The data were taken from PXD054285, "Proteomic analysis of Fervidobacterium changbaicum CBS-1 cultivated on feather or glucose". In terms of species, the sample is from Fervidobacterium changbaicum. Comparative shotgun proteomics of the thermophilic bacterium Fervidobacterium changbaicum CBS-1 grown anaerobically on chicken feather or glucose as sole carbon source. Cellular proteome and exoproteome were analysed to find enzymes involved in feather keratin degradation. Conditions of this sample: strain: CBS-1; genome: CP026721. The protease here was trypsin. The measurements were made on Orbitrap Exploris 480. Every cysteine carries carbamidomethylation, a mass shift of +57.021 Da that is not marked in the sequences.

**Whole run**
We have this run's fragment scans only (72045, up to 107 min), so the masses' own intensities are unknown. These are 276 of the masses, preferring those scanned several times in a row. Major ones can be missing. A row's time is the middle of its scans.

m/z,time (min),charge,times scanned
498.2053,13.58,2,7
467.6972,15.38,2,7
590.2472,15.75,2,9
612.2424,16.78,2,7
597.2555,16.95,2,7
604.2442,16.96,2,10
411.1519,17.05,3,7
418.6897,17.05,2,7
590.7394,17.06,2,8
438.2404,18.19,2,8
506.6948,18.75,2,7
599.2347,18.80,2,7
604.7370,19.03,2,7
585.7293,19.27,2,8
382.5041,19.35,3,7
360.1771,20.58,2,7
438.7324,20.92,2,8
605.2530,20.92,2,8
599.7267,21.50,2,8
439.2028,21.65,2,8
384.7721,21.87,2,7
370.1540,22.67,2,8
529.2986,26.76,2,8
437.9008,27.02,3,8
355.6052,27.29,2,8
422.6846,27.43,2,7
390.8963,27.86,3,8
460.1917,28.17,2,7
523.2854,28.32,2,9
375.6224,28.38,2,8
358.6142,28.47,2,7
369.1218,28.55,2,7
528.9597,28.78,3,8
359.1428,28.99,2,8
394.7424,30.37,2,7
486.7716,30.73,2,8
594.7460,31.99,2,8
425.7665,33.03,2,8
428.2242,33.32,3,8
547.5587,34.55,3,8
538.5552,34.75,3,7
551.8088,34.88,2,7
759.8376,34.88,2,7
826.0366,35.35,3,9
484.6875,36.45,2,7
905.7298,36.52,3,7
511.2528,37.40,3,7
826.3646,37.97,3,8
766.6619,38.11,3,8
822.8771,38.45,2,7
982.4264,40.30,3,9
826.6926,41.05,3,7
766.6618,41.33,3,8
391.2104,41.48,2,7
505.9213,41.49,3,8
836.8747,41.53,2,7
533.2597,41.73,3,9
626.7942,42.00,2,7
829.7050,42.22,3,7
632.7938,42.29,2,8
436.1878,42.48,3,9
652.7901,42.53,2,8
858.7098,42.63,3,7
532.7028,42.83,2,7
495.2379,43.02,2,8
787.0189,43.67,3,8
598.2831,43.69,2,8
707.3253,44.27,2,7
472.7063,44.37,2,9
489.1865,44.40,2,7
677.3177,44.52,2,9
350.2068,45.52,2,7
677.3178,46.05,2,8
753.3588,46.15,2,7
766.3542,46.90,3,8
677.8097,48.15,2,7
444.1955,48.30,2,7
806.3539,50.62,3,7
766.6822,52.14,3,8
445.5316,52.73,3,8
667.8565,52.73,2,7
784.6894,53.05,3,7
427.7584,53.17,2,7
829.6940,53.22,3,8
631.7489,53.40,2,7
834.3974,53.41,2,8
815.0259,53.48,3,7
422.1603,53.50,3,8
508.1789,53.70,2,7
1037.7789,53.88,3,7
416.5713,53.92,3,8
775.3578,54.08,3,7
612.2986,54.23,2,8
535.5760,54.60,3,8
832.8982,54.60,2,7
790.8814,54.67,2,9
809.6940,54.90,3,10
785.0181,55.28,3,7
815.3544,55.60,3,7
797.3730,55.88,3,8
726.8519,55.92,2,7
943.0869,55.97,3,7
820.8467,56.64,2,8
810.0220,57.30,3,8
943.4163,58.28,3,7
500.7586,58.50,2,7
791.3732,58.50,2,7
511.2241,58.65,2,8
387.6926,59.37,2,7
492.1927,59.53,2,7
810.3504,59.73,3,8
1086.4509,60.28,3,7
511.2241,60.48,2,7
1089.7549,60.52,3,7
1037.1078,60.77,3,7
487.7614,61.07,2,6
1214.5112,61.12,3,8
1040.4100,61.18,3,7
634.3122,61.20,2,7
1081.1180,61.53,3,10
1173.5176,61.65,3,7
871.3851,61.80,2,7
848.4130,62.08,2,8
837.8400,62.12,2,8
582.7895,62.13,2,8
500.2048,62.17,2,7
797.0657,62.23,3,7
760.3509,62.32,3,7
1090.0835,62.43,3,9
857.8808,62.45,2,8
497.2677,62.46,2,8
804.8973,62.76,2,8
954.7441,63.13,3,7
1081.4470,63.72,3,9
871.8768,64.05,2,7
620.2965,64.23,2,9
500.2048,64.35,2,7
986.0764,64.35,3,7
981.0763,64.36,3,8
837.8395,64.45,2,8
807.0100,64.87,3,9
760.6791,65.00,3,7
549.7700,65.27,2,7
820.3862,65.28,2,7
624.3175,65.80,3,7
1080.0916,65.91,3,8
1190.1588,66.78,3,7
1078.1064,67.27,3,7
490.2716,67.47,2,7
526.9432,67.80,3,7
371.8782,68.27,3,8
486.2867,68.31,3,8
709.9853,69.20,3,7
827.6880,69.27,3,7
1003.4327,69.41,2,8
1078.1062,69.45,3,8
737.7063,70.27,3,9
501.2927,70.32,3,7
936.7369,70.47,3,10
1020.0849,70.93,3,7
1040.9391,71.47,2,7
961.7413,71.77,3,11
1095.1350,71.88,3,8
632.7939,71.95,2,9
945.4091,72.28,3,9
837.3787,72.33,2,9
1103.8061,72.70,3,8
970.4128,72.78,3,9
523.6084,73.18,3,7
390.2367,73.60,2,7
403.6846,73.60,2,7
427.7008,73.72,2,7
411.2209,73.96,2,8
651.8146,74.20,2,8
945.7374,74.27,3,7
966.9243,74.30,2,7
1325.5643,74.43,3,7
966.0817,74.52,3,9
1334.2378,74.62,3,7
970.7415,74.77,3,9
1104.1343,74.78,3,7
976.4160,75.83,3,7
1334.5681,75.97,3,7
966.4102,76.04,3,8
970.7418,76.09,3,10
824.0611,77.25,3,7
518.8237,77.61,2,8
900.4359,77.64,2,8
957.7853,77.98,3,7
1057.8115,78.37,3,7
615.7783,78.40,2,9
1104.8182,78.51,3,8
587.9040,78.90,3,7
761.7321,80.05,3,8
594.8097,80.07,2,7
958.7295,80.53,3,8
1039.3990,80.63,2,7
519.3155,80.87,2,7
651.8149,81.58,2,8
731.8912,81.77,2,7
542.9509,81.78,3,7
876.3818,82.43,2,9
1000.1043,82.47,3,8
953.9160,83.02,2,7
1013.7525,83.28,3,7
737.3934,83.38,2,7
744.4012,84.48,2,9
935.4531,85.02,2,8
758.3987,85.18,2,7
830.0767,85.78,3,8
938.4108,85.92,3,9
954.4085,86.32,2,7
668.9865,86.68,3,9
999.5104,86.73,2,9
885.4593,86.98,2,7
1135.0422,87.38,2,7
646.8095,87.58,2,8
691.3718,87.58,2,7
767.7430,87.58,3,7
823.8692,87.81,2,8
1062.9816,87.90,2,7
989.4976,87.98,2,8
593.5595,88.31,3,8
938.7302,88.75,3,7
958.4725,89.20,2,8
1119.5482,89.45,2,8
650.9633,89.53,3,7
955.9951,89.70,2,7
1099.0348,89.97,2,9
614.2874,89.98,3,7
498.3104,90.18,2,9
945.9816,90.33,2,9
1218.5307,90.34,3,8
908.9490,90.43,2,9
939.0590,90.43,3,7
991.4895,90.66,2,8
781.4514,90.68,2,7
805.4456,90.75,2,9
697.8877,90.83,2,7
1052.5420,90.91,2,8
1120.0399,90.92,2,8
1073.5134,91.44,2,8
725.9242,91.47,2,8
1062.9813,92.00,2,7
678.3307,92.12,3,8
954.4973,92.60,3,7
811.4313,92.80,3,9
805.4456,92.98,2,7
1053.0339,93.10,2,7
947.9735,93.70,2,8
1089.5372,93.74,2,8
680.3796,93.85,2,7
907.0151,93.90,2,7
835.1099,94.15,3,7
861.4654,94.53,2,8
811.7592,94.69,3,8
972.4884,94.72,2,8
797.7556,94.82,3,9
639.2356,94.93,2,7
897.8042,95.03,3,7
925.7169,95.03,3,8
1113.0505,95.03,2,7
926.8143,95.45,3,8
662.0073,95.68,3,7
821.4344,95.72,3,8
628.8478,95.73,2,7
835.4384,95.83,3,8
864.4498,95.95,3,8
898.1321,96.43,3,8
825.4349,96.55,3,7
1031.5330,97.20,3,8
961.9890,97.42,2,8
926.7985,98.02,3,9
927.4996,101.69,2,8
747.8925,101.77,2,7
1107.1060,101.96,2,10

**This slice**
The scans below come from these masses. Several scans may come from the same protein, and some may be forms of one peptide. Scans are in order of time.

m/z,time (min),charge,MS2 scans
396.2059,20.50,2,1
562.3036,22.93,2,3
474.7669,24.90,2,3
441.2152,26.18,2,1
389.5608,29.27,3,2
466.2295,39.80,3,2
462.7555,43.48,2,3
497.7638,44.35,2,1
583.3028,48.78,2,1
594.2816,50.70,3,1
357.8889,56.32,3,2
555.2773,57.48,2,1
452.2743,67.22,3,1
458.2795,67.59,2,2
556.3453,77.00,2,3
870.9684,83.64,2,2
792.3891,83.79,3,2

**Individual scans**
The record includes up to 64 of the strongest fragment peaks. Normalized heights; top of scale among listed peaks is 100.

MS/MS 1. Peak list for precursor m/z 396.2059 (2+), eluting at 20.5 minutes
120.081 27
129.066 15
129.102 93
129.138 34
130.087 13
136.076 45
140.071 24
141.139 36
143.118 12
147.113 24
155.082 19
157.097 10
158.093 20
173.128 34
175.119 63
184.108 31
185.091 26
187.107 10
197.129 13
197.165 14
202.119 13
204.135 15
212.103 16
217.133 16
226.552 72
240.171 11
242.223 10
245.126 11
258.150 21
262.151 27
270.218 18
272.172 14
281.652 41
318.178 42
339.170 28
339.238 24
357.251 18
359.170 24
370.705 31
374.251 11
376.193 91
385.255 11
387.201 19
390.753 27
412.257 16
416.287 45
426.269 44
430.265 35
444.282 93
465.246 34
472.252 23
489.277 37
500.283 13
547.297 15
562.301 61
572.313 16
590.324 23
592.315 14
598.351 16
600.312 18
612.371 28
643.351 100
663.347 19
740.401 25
Suggested sequence: QTPFGGGK (prob. 0.99)
Fragment annotation: 120.081: immonium F, 129.102: y1-H2O, 130.087: y1-NH3, 147.113: y1, 187.107: y2-NH3, 202.119: a2, 204.135: y2, 212.103: b2-H2O, 281.652: y6++, 318.178: y4, 387.201: precursor-H2O++, 465.246: y5, 562.301: y6, 663.347: y7

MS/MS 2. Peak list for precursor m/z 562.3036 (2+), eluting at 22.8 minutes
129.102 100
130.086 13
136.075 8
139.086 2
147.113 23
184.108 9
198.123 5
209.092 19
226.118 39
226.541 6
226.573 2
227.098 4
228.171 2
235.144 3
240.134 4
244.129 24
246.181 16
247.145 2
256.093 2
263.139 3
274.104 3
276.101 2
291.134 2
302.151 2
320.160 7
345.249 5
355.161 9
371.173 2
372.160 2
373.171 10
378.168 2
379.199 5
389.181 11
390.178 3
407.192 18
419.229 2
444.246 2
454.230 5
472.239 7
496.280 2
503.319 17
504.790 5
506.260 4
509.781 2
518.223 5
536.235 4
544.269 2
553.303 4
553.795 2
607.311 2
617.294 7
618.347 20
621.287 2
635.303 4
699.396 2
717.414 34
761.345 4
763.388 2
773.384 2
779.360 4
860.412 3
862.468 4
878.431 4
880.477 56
Suggested sequence: DKYVDGTVVK (prob. 0.99)
Fragment annotation: 129.102: y1-H2O, 130.086: y1-NH3, 136.075: immonium Y, 147.113: y1, 226.118: b2-H2O, 228.171: y2-H2O, 235.144: int YV-CO, 244.129: b2, 246.181: y2, 256.093: int DGT-H2O, 263.139: int YV, 274.104: int DGT, 345.249: y3, 373.171: int VDGT, 378.168: int YVD, 379.199: a3, 389.181: b3-H2O, 390.178: b7++, 407.192: b3, 496.280: y9-NH3++, 503.319: y5, 504.790: y9++, 506.260: b4, 553.303: precursor-H2O++, 553.795: precursor-NH3++, 618.347: y6, 621.287: b5, 717.414: y7, 761.345: b7-H2O, 779.360: b7, 860.412: b8-H2O, 862.468: y8-H2O, 878.431: b8, 880.477: y8

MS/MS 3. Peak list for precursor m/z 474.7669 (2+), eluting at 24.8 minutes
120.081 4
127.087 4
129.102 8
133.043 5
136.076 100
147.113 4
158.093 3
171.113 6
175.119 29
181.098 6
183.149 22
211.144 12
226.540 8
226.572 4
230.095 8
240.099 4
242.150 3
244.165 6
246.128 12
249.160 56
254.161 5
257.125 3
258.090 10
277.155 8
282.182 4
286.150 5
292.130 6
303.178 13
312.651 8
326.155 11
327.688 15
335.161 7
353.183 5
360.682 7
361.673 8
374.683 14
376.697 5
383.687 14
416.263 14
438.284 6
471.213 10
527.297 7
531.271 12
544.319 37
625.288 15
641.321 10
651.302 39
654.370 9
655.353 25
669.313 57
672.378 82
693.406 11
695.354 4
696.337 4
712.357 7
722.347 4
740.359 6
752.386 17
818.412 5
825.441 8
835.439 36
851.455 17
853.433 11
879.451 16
Suggested sequence: LYQQLQR (prob. 0.99)
Fragment annotation: 136.076: immonium Y, 158.093: y1-NH3, 175.119: y1, 242.150: int QL, 249.160: a2, 257.125: int QQ, 277.155: b2, 286.150: y2-NH3, 292.130: int YQ, 303.178: y2, 416.263: y3, 527.297: y4-NH3, 544.319: y4, 655.353: y5-NH3, 672.378: y5, 818.412: y6-NH3, 835.439: y6

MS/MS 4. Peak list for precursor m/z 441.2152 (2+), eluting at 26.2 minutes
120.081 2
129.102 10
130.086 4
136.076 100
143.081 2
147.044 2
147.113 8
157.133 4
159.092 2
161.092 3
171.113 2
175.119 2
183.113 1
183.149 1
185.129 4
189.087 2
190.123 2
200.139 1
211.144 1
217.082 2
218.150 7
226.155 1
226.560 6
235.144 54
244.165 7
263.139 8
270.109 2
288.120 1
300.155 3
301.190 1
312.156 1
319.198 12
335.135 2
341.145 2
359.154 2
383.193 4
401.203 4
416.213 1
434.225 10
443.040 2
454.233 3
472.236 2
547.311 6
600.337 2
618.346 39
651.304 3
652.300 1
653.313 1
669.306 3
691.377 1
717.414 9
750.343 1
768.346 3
Suggested sequence: unassigned
Several fragments fit a peptide of similar m/z: YVAIDTAK/2 at m/z 440.74, with 147.113: y1, 218.150: y2, 263.139: b2, 319.198: y3, 434.225: y4, 547.311: y5, 618.346: y6, 717.414: y7

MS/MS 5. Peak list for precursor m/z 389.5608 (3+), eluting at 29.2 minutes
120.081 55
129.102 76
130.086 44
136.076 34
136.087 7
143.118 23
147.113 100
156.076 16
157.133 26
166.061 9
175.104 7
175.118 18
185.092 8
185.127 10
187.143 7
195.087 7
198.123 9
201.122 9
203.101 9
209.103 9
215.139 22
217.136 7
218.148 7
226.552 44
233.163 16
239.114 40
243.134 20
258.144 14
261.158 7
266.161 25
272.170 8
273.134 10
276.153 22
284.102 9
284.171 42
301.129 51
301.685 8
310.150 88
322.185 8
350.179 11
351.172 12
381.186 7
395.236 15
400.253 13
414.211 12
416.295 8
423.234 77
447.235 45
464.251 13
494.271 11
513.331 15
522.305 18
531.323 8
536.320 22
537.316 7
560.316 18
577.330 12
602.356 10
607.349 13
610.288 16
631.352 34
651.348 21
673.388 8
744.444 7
Suggested sequence: THALIAIYHK (prob. 0.99)
Fragment annotation: 129.102: y1-H2O, 130.086: y1-NH3, 136.076: immonium Y, 147.113: y1, 157.133: int AL-CO, 185.127: int AL, 209.103: int HA, 239.114: b2, 266.161: y2-H2O, 273.134: int YH-CO, 284.171: y2, 301.129: int YH, 310.150: b3, 322.185: int HAL, 414.211: int IYH, 423.234: b4, 447.235: y3, 536.320: b5, 560.316: y4, 607.349: b6, 631.352: y5, 744.444: y6

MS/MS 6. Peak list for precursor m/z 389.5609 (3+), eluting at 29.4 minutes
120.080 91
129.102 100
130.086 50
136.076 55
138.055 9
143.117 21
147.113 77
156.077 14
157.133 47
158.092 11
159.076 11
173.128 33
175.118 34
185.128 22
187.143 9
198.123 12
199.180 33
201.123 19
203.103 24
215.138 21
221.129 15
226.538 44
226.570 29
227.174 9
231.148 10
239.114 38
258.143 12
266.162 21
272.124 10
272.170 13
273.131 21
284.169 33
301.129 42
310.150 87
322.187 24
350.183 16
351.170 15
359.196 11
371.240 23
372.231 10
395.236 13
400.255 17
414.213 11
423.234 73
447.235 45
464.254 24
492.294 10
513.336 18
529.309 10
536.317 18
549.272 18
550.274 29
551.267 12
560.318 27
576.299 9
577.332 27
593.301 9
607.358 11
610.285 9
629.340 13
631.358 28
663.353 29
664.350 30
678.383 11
The same precursor as scan 5 and at about the same time. Recurring here: that scan's b4, b5, b6, y1, y2, y3, y4 and y5.
Suggested sequence: THALIAIYHK (prob. 0.99)
Fragment annotation: 129.102: y1-H2O, 130.086: y1-NH3, 136.076: immonium Y, 147.113: y1, 239.114: b2, 266.162: y2-H2O, 284.169: y2, 310.150: b3, 322.187: int HAL, 395.236: a4, 414.213: int IYH, 423.234: b4, 447.235: y3, 536.317: b5, 560.318: y4, 607.358: b6, 631.358: y5

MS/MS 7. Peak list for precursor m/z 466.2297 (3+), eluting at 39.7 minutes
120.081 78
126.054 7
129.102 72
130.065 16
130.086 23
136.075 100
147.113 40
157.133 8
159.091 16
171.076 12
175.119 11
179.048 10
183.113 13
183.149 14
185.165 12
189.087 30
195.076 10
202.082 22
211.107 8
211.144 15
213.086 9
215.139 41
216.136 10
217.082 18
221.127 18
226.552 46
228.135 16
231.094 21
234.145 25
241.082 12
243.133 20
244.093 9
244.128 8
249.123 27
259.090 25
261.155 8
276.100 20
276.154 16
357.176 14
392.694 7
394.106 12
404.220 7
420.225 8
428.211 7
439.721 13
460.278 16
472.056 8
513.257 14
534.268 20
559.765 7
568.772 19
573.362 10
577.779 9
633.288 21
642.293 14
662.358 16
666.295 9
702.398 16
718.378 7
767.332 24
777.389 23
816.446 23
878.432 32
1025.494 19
Suggested sequence: IEEFTDKNWSK (prob. 0.99)
Fragment annotation: 120.081: immonium F, 129.102: y1-H2O, 130.086: y1-NH3, 147.113: y1, 159.091: immonium W, 215.139: a2, 216.136: y2-H2O, 234.145: y2, 243.133: b2, 420.225: y3, 439.721: y7++, 513.257: y8++, 534.268: y4, 568.772: y9-H2O++, 577.779: y9++, 633.288: y10-H2O++, 642.293: y10++, 662.358: y5, 777.389: y6, 878.432: y7, 1025.494: y8
Probably co-isolated: LNELAIEK/2 at m/z 465.27, with 228.135: b2, 276.154: y2, 357.176: b3, 460.278: y4, 573.362: y5, 702.398: y6, 816.446: y7

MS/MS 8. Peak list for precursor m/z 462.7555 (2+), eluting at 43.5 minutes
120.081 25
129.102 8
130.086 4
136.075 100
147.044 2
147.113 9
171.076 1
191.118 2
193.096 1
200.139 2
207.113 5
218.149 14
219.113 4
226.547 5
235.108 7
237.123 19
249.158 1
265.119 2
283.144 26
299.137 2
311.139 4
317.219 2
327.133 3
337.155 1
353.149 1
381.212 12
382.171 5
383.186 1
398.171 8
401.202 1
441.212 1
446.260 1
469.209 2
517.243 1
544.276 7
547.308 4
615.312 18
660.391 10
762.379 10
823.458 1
Suggested sequence: TYLTEGLK (prob. 0.99)
Fragment annotation: 129.102: y1-H2O, 130.086: y1-NH3, 136.075: immonium Y, 147.113: y1, 237.123: a2, 265.119: b2, 317.219: y3, 401.202: int LTEG, 446.260: y4, 547.308: y5, 660.391: y6, 823.458: y7
Probably co-isolated: YFAYYAK/2 at m/z 463.23, with 218.149: y2, 311.139: b2, 381.212: y3, 544.276: y4, 615.312: y5, 762.379: y6

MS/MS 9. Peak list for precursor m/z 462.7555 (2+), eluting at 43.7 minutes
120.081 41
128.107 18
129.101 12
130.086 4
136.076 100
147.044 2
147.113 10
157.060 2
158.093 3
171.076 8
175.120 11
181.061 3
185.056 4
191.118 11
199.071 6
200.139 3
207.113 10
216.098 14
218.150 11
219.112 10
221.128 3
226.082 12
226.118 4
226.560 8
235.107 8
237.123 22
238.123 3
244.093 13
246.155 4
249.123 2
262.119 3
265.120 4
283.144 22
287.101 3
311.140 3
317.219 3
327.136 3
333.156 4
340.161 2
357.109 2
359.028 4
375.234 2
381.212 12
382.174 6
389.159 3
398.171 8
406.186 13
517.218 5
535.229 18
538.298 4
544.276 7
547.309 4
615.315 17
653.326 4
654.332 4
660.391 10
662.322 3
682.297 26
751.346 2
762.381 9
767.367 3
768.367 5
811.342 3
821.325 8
Same precursor as scan 8 and at about the same time. The peaks in common include that scan's b2, y1, y3, y5 and y6.
Suggested sequence: TYLTEGLK (prob. 0.90)
Fragment annotation: 129.101: y1-H2O, 130.086: y1-NH3, 136.076: immonium Y, 147.113: y1, 237.123: a2, 265.120: b2, 317.219: y3, 547.309: y5, 660.391: y6
Probably co-isolated: YFAYYAK/2 at m/z 463.23, with 218.150: y2, 311.140: b2, 381.212: y3, 382.174: b3, 544.276: y4, 615.315: y5, 762.381: y6

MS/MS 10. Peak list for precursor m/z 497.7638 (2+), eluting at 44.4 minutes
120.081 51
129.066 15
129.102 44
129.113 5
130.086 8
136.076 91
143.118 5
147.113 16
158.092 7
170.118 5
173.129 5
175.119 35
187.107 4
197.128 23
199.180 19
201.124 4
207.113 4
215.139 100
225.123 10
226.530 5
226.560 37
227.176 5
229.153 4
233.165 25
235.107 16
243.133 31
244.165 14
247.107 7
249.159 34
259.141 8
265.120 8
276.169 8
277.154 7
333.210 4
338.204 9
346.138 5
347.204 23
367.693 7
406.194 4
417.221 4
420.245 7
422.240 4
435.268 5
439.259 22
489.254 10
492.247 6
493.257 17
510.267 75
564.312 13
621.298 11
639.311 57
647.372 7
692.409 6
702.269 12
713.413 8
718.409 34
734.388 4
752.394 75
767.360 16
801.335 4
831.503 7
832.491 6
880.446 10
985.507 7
Suggested sequence: EILEYATR (prob. 0.99)
Fragment annotation: 129.113: immonium R, 136.076: immonium Y, 158.092: y1-NH3, 175.119: y1, 199.180: int IL-CO, 207.113: int YA-CO, 215.139: a2, 225.123: b2-H2O, 227.176: int IL, 235.107: int YA, 243.133: b2, 259.141: y2-NH3, 276.169: y2, 338.204: b3-H2O, 347.204: y3, 367.693: y6-H2O++, 489.254: precursor-NH3++, 510.267: y4, 621.298: y5-H2O, 639.311: y5, 734.388: y6-H2O, 752.394: y6

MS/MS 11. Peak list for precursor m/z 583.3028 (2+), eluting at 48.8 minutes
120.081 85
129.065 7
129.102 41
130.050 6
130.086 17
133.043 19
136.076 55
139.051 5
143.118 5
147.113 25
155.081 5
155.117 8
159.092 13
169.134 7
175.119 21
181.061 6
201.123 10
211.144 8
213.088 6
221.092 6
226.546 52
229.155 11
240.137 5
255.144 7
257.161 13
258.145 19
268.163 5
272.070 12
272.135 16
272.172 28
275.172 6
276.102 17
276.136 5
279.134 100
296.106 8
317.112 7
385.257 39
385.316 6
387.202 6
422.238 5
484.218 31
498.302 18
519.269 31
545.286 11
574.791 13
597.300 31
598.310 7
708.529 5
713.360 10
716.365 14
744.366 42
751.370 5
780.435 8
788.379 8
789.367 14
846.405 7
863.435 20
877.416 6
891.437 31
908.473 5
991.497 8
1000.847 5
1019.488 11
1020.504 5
Suggested sequence: RDPDIFFQK (prob. 0.99)
Fragment annotation: 120.081: immonium F, 129.102: y1-H2O, 130.086: y1-NH3, 147.113: y1, 257.161: y2-H2O, 258.145: y2-NH3, 272.135: b2, 275.172: y2, 422.238: y3, 484.218: b4, 574.791: precursor-NH3++, 597.300: b5, 744.366: b6, 891.437: b7, 991.497: y8-H2O, 1019.488: b8

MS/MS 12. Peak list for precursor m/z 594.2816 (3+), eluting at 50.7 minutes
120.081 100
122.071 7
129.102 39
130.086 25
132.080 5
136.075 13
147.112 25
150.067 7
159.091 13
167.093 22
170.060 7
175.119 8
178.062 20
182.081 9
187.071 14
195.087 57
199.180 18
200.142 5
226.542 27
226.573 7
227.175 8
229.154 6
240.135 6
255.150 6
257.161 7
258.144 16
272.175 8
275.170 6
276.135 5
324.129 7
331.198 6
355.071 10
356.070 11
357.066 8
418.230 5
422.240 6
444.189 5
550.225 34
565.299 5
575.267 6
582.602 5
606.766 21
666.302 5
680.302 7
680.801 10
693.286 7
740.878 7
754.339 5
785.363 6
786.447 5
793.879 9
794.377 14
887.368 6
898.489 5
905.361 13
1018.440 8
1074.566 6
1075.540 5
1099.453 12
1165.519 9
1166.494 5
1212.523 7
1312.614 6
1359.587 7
Compared with scan 11, the neutral mass is about 615.23 Da heavier. The peaks in common include that scan's y1, y2 and y3. Shifted by that mass: that scan's b2 to 887.368 (b7 here), b4 to 1099.453 (b9 here), b5 to 1212.523 (b10 here), b6 to 1359.587 (b11 here).
Suggested sequence: GHEEYRDPDIFFQK (prob. 0.99)
Fragment annotation: 120.081: immonium F, 129.102: y1-H2O, 130.086: y1-NH3, 136.075: immonium Y, 147.112: y1, 167.093: a2, 195.087: b2, 257.161: y2-H2O, 258.144: y2-NH3, 275.170: y2, 276.135: int FQ, 324.129: b3, 422.240: y3, 444.189: b7++, 550.225: b9++, 606.766: b10++, 680.302: b11++, 680.801: b11++ 13C, 785.363: y12-NH3++, 793.879: y12++, 794.377: y12++ 13C, 887.368: b7, 1099.453: b9, 1212.523: b10, 1359.587: b11

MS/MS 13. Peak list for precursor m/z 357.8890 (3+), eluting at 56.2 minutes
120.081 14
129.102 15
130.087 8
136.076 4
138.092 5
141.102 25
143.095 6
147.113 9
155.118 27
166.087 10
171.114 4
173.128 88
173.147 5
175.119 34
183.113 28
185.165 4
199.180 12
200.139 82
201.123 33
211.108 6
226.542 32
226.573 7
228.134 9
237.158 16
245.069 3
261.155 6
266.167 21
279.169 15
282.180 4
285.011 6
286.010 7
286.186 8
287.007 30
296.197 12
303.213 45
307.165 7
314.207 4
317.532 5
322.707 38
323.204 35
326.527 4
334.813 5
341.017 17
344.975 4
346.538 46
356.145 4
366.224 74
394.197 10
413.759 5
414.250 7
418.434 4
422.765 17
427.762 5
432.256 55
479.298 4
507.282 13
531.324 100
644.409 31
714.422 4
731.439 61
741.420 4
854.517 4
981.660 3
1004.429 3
Suggested sequence: NLLSIVEKR (prob. 0.99)
Fragment annotation: 173.128: int LS-CO, 175.119: y1, 183.113: int LS-H2O, 200.139: a2, 201.123: int LS, 211.108: b2-NH3, 228.134: b2, 266.167: y4++, 282.180: y7+++, 286.186: y2-NH3, 296.197: int LLS-H2O, 303.213: y2, 314.207: int LLS, 322.707: y5++, 323.204: b3-H2O, 366.224: y6++, 413.759: y7-H2O++, 422.765: y7++, 432.256: y3, 531.324: y4, 644.409: y5, 731.439: y6

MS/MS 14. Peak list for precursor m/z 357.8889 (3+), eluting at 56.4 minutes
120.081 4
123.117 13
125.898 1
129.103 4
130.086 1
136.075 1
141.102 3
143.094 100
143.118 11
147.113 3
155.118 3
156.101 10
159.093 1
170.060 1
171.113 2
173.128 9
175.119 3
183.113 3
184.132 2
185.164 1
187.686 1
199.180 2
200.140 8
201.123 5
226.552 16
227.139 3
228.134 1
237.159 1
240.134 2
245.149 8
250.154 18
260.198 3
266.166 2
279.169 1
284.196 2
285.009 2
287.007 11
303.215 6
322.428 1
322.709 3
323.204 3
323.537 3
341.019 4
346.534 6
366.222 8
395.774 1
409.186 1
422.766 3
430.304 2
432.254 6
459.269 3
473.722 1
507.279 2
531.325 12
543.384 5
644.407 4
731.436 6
Same precursor as scan 13 and at about the same time. The peaks in common include scan 13's y3, y4, y4++, y5, y5++, y6, y6++ and y7++.
Suggested sequence: NLLSIVEKR (prob. 0.99)
Fragment annotation: 175.119: y1, 200.140: a2, 228.134: b2, 266.166: y4++, 303.215: y2, 322.709: y5++, 366.222: y6++, 422.766: y7++, 432.254: y3, 531.325: y4, 644.407: y5, 731.436: y6

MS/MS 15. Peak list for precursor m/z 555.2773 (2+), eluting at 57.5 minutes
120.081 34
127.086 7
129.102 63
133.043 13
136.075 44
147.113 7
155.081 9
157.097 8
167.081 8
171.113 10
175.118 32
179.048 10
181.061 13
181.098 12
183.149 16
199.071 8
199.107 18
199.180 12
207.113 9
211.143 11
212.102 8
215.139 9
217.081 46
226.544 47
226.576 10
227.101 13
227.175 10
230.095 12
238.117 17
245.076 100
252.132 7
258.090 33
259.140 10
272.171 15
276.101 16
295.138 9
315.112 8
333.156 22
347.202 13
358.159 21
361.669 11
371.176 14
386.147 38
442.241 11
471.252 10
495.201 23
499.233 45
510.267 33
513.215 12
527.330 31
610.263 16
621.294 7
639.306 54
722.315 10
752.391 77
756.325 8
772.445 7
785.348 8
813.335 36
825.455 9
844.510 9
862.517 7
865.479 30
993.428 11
Compared with scan 10, this peptide measures about 115.03 Da heavier. Recurring here: scan 10's y1, y3, y4, y5 and y6. Moved by the same mass: that scan's b2 to 358.159 (b3 here).
Suggested sequence: DEILEYATR (prob. 0.99)
Fragment annotation: 136.075: immonium Y, 175.118: y1, 217.081: a2, 245.076: b2, 259.140: y2-NH3, 347.202: y3, 358.159: b3, 510.267: y4, 621.294: y5-H2O, 639.306: y5, 752.391: y6, 865.479: y7

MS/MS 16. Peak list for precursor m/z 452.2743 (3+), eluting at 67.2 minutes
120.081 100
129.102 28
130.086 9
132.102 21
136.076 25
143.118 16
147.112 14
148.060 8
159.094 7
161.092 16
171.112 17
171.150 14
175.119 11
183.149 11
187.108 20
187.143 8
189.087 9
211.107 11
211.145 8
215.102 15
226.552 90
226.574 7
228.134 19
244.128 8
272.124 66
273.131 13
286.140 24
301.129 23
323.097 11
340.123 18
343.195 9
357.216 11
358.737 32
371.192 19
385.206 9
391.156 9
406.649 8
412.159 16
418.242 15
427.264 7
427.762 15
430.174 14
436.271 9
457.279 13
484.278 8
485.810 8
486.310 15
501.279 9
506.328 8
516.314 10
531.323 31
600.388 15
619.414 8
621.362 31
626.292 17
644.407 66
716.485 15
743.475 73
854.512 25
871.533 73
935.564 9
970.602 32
Suggested sequence: LGDVVQVLIRDK (prob. 0.99)
Fragment annotation: 129.102: y1-H2O, 130.086: y1-NH3, 143.118: a2, 147.112: y1, 171.112: b2, 244.128: y2-H2O, 272.124: int GDV, 286.140: b3, 371.192: int GDVV, 385.206: b4, 418.242: y3, 427.264: y7-H2O++, 427.762: y7-NH3++, 436.271: y7++, 484.278: b5, 485.810: y8++, 531.323: y4, 621.362: y11++, 644.407: y5, 743.475: y6, 854.512: y7-NH3, 871.533: y7, 970.602: y8

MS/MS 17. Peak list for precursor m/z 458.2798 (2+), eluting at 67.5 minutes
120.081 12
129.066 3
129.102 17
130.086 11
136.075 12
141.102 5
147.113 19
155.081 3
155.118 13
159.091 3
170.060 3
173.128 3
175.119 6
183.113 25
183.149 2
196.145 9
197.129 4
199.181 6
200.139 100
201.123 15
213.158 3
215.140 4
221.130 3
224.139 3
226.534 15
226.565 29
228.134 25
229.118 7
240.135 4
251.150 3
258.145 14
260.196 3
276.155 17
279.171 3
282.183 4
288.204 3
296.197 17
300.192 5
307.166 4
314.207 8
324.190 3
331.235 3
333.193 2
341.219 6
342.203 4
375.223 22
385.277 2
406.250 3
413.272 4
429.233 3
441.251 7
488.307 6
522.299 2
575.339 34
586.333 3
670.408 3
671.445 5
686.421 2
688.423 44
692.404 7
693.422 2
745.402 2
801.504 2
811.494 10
Compared with scan 14, this peptide measures about 156.10 Da lighter. The peaks in common include scan 14's b2. Shifted by that mass: scan 14's y2 to 147.113 (y1 here), y3 to 276.155 (y2 here), y4 to 375.223 (y3 here), y5 to 488.307 (y4 here), y6 to 575.339 (y5 here).
Suggested sequence: NLLSIVEK (prob. 0.99)
Fragment annotation: 129.102: y1-H2O, 130.086: y1-NH3, 147.113: y1, 173.128: int LS-CO, 183.113: int LS-H2O, 200.139: a2, 201.123: int LS, 213.158: int IV, 228.134: b2, 229.118: int VE, 258.145: y2-H2O, 276.155: y2, 279.171: y5-H2O++, 282.183: int SIV-H2O, 296.197: int LLS-H2O, 300.192: int SIV, 314.207: int LLS, 324.190: b3-NH3, 341.219: b3, 342.203: int IVE, 375.223: y3, 413.272: int LSIV, 429.233: int SIVE, 488.307: y4, 575.339: y5, 670.408: y6-H2O, 688.423: y6, 801.504: y7

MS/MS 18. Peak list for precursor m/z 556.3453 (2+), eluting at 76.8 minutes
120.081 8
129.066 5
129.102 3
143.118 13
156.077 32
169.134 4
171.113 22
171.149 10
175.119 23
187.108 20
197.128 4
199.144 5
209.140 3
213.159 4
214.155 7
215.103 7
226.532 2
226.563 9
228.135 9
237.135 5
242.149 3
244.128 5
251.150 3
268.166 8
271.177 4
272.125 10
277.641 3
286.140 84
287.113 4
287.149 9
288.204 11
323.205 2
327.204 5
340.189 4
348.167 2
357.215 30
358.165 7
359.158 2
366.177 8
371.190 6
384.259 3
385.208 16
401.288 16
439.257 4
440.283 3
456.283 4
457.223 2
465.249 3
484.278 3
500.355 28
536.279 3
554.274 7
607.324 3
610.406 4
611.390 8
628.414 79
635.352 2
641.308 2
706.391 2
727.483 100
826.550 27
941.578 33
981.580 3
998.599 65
Compared with scan 16, the neutral mass is about 243.13 Da lighter. Recurring here: that scan's b2, b3, b4 and b5. Moved by the same mass: that scan's y3 to 175.119 (y1 here), y4 to 288.204 (y2 here), y5 to 401.288 (y3 here), y6 to 500.355 (y4 here), y7 to 628.414 (y5 here).
Suggested sequence: LGDVVQVLIR (prob. 0.99)
Fragment annotation: 143.118: a2, 171.113: b2, 171.149: int VV-CO, 175.119: y1, 187.108: int DV-CO, 199.144: int VV, 213.159: int VL, 215.103: int DV, 228.135: int VQ, 271.177: y2-NH3, 272.125: int GDV, 286.140: b3, 288.204: y2, 327.204: int VVQ, 357.215: a4, 371.190: int GDVV, 384.259: y3-NH3, 385.208: b4, 401.288: y3, 456.283: a5, 484.278: b5, 500.355: y4, 611.390: y5-NH3, 628.414: y5, 727.483: y6, 826.550: y7, 941.578: y8, 981.580: y9-NH3, 998.599: y9

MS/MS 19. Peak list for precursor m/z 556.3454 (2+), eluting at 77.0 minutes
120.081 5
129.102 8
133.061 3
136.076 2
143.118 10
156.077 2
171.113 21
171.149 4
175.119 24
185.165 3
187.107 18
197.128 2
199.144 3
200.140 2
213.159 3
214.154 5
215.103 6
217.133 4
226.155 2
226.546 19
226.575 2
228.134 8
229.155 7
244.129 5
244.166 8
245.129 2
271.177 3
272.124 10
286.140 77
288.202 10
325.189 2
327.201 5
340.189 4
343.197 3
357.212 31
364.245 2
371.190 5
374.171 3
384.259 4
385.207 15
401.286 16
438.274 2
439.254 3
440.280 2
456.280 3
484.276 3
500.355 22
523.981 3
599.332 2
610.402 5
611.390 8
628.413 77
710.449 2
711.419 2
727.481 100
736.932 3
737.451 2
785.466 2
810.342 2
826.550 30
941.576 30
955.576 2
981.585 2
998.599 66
The same precursor as scan 18 and at about the same time. The peaks in common include that scan's y2, y3, y4, y5, y6, y7, y8 and y9.
Suggested sequence: LGDVVQVLIR (prob. 0.99)
Fragment annotation: 143.118: a2, 171.113: b2, 171.149: int VV-CO, 175.119: y1, 185.165: int VL-CO, 187.107: int DV-CO, 199.144: int VV, 200.140: int VQ-CO, 213.159: int VL, 215.103: int DV, 228.134: int VQ, 271.177: y2-NH3, 272.124: int GDV, 286.140: b3, 288.202: y2, 327.201: int VVQ, 357.212: a4, 364.245: y6++, 371.190: int GDVV, 384.259: y3-NH3, 385.207: b4, 401.286: y3, 456.280: a5, 484.276: b5, 500.355: y4, 611.390: y5-NH3, 628.413: y5, 710.449: y6-NH3, 727.481: y6, 826.550: y7, 941.576: y8, 998.599: y9

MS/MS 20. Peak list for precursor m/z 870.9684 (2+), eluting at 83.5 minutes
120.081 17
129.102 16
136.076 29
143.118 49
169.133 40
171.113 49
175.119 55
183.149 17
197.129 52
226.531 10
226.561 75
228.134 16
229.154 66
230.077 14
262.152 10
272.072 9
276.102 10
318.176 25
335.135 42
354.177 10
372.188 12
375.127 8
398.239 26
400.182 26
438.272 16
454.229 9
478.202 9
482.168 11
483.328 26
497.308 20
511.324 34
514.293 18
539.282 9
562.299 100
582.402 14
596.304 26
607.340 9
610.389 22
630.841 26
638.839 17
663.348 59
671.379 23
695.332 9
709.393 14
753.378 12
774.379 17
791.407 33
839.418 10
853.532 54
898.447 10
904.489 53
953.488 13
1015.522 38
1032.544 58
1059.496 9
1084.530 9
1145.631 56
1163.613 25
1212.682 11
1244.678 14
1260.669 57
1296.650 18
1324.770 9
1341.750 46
Against scan 1, the neutral mass is about 949.52 Da heavier. Recurring here: that scan's y4, y6 and y7.
Suggested sequence: GLGGDPVIQLQTPFGGGK (prob. 0.99)
Fragment annotation: 120.081: immonium F, 129.102: y1-H2O, 143.118: a2, 169.133: int PV-CO, 171.113: b2, 197.129: int PV, 228.134: b3, 230.077: int GGD, 318.176: y4, 372.188: a5, 400.182: b5, 438.272: int PVIQ, 562.299: y6, 596.304: b7, 663.348: y7, 671.379: y13++, 709.393: b8, 774.379: y8-NH3, 791.407: y8, 904.489: y9, 1015.522: y10-NH3, 1032.544: y10, 1145.631: y11, 1341.750: y13
Probably co-isolated: YGNM[Oxidation]PPISLGMGFSVR/2 at m/z 871.42, with 175.119: y1, 335.135: b3, 482.168: b4, 953.488: y9, 1260.669: y12

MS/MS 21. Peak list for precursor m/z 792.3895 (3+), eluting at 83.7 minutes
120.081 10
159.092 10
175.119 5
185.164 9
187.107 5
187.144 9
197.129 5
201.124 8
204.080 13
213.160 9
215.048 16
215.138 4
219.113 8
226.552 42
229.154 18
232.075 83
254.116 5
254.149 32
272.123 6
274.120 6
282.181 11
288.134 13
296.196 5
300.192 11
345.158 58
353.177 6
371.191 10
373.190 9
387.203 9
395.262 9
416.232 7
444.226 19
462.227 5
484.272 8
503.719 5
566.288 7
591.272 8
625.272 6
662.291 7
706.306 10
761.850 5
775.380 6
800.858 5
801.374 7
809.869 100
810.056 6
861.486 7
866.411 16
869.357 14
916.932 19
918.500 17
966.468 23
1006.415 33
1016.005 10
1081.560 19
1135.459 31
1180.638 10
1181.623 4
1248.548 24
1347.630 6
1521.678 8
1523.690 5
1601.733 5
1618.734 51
Suggested sequence: ACLVVTLPSSVIEHYDESAER (prob. 0.99)
Fragment annotation: 175.119: y1, 185.164: int LV-CO, 187.107: int SV, 187.144: int TL-CO, 197.129: int TL-H2O, 201.124: int VT, 204.080: a2, 213.160: int LV, 215.138: int TL, 232.075: b2, 272.123: int PSS, 274.120: int CL, 282.181: int VVT-H2O, 300.192: int VVT, 345.158: b3, 371.191: int PSSV, 373.190: int CLV, 416.232: a4, 444.226: b4, 462.227: y4, 484.272: int PSSVI, 503.719: y8++, 591.272: y5, 706.306: y6, 800.858: y14-H2O++, 809.869: y14++, 866.411: y15++, 869.357: y7, 916.932: y16++, 966.468: y17++, 1006.415: y8, 1016.005: y18++, 1135.459: y9, 1248.548: y10, 1347.630: y11, 1521.678: y13, 1618.734: y14

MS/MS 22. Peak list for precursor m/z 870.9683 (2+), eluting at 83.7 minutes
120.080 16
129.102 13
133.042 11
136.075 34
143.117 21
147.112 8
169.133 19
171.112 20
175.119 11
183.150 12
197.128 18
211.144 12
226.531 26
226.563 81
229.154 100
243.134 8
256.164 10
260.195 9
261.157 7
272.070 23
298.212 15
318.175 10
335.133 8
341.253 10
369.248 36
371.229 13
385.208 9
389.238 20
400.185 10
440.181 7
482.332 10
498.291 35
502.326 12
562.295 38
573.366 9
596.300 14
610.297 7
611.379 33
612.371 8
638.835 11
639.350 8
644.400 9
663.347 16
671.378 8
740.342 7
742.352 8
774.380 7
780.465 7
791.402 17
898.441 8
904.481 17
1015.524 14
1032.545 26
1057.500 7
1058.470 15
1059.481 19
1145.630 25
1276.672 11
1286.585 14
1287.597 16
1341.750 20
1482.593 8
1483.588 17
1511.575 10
The same precursor as scan 20 and at about the same time. Shared peaks include that scan's y6, y7, y8, y9, y10, y11, y13 and y13++.
Suggested sequence: GLGGDPVIQLQTPFGGGK (prob. 0.99)
Fragment annotation: 120.080: immonium F, 129.102: y1-H2O, 143.117: a2, 147.112: y1, 171.112: b2, 261.157: y3, 318.175: y4, 400.185: b5, 562.295: y6, 596.300: b7, 663.347: y7, 671.378: y13++, 774.380: y8-NH3, 791.402: y8, 904.481: y9, 1015.524: y10-NH3, 1032.545: y10, 1145.630: y11, 1276.672: b13, 1341.750: y13

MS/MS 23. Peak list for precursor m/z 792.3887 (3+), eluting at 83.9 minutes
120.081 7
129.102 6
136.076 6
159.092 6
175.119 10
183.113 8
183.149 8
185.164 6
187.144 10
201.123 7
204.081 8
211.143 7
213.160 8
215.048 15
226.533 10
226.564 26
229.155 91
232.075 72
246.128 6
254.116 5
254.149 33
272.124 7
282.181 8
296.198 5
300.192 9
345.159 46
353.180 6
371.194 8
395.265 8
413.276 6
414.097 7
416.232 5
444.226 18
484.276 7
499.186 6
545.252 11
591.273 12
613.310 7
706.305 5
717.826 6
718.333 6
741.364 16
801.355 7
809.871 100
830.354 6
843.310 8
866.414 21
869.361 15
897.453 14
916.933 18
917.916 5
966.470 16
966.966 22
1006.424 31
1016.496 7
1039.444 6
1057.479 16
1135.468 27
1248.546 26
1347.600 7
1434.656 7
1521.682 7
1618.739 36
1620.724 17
The same precursor as scan 21 and at about the same time. The peaks in common include that scan's y10, y11, y13, y14, y14++, y15++, y16++ and y17++.
Suggested sequence: ACLVVTLPSSVIEHYDESAER (prob. 0.99)
Fragment annotation: 136.076: immonium Y, 175.119: y1, 183.113: int VT-H2O, 183.149: int LP-CO, 185.164: int LV-CO, 201.123: int VT, 204.081: a2, 211.143: int LP, 213.160: int LV, 232.075: b2, 254.116: int PSS-H2O, 272.124: int PSS, 282.181: int VVT-H2O, 300.192: int VVT, 345.159: b3, 371.194: int PSSV, 413.276: int LVVT, 416.232: a4, 444.226: b4, 484.276: int PSSVI, 591.273: y5, 706.305: y6, 717.826: y12++, 718.333: y12++ 13C, 801.355: y14-NH3++, 809.871: y14++, 866.414: y15++, 869.361: y7, 916.933: y16++, 966.470: y17++, 966.966: y17++ 13C, 1006.424: y8, 1135.468: y9, 1248.546: y10, 1347.600: y11, 1434.656: y12, 1521.682: y13, 1618.739: y14

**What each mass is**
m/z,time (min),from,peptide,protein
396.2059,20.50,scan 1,QTPFGGGK,AAA family ATPase (A0ABX5QRX4)
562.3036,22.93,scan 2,DKYVDGTVVK,gcvT
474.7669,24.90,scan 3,LYQQLQR,AAA family ATPase (A0ABX5QRX4)
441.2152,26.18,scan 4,unassigned,-
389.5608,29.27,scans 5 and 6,THALIAIYHK,AAA family ATPase (A0ABX5QRX4)
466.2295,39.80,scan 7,IEEFTDKNWSK,AAA family ATPase (A0ABX5QRX4)
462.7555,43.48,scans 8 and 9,TYLTEGLK,AAA family ATPase (A0ABX5QRX4)
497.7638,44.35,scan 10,EILEYATR,AAA family ATPase (A0ABX5QRX4)
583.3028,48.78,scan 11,RDPDIFFQK,AAA family ATPase (A0ABX5QRX4)
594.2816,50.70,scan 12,GHEEYRDPDIFFQK,AAA family ATPase (A0ABX5QRX4)
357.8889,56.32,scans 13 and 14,NLLSIVEKR,AAA family ATPase (A0ABX5QRX4)
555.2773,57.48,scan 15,DEILEYATR,AAA family ATPase (A0ABX5QRX4)
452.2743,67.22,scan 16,LGDVVQVLIRDK,gcvT
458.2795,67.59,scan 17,NLLSIVEK,AAA family ATPase (A0ABX5QRX4)
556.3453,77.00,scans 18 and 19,LGDVVQVLIR,gcvT
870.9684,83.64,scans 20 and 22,GLGGDPVIQLQTPFGGGK,AAA family ATPase (A0ABX5QRX4)
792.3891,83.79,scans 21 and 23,ACLVVTLPSSVIEHYDESAER,AAA family ATPase (A0ABX5QRX4)

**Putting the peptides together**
- Scans 1, 3, 5, 6, 7, 8, 9, 10, 11, 12, 13, 14, 15, 17, 20, 21, 22 and 23: 13 peptides of AAA family ATPase (CBS1_05155, A0ABX5QRX4). These scans cover residues 36-66, 69-96, 130-140, 160-168 and 200-227 of its 849 residues.
- Scans 2, 16, 18 and 19: 3 peptides of Aminomethyltransferase (gcvT, A0ABX5QRT6). These scans cover residues 399-418 of its 430 residues.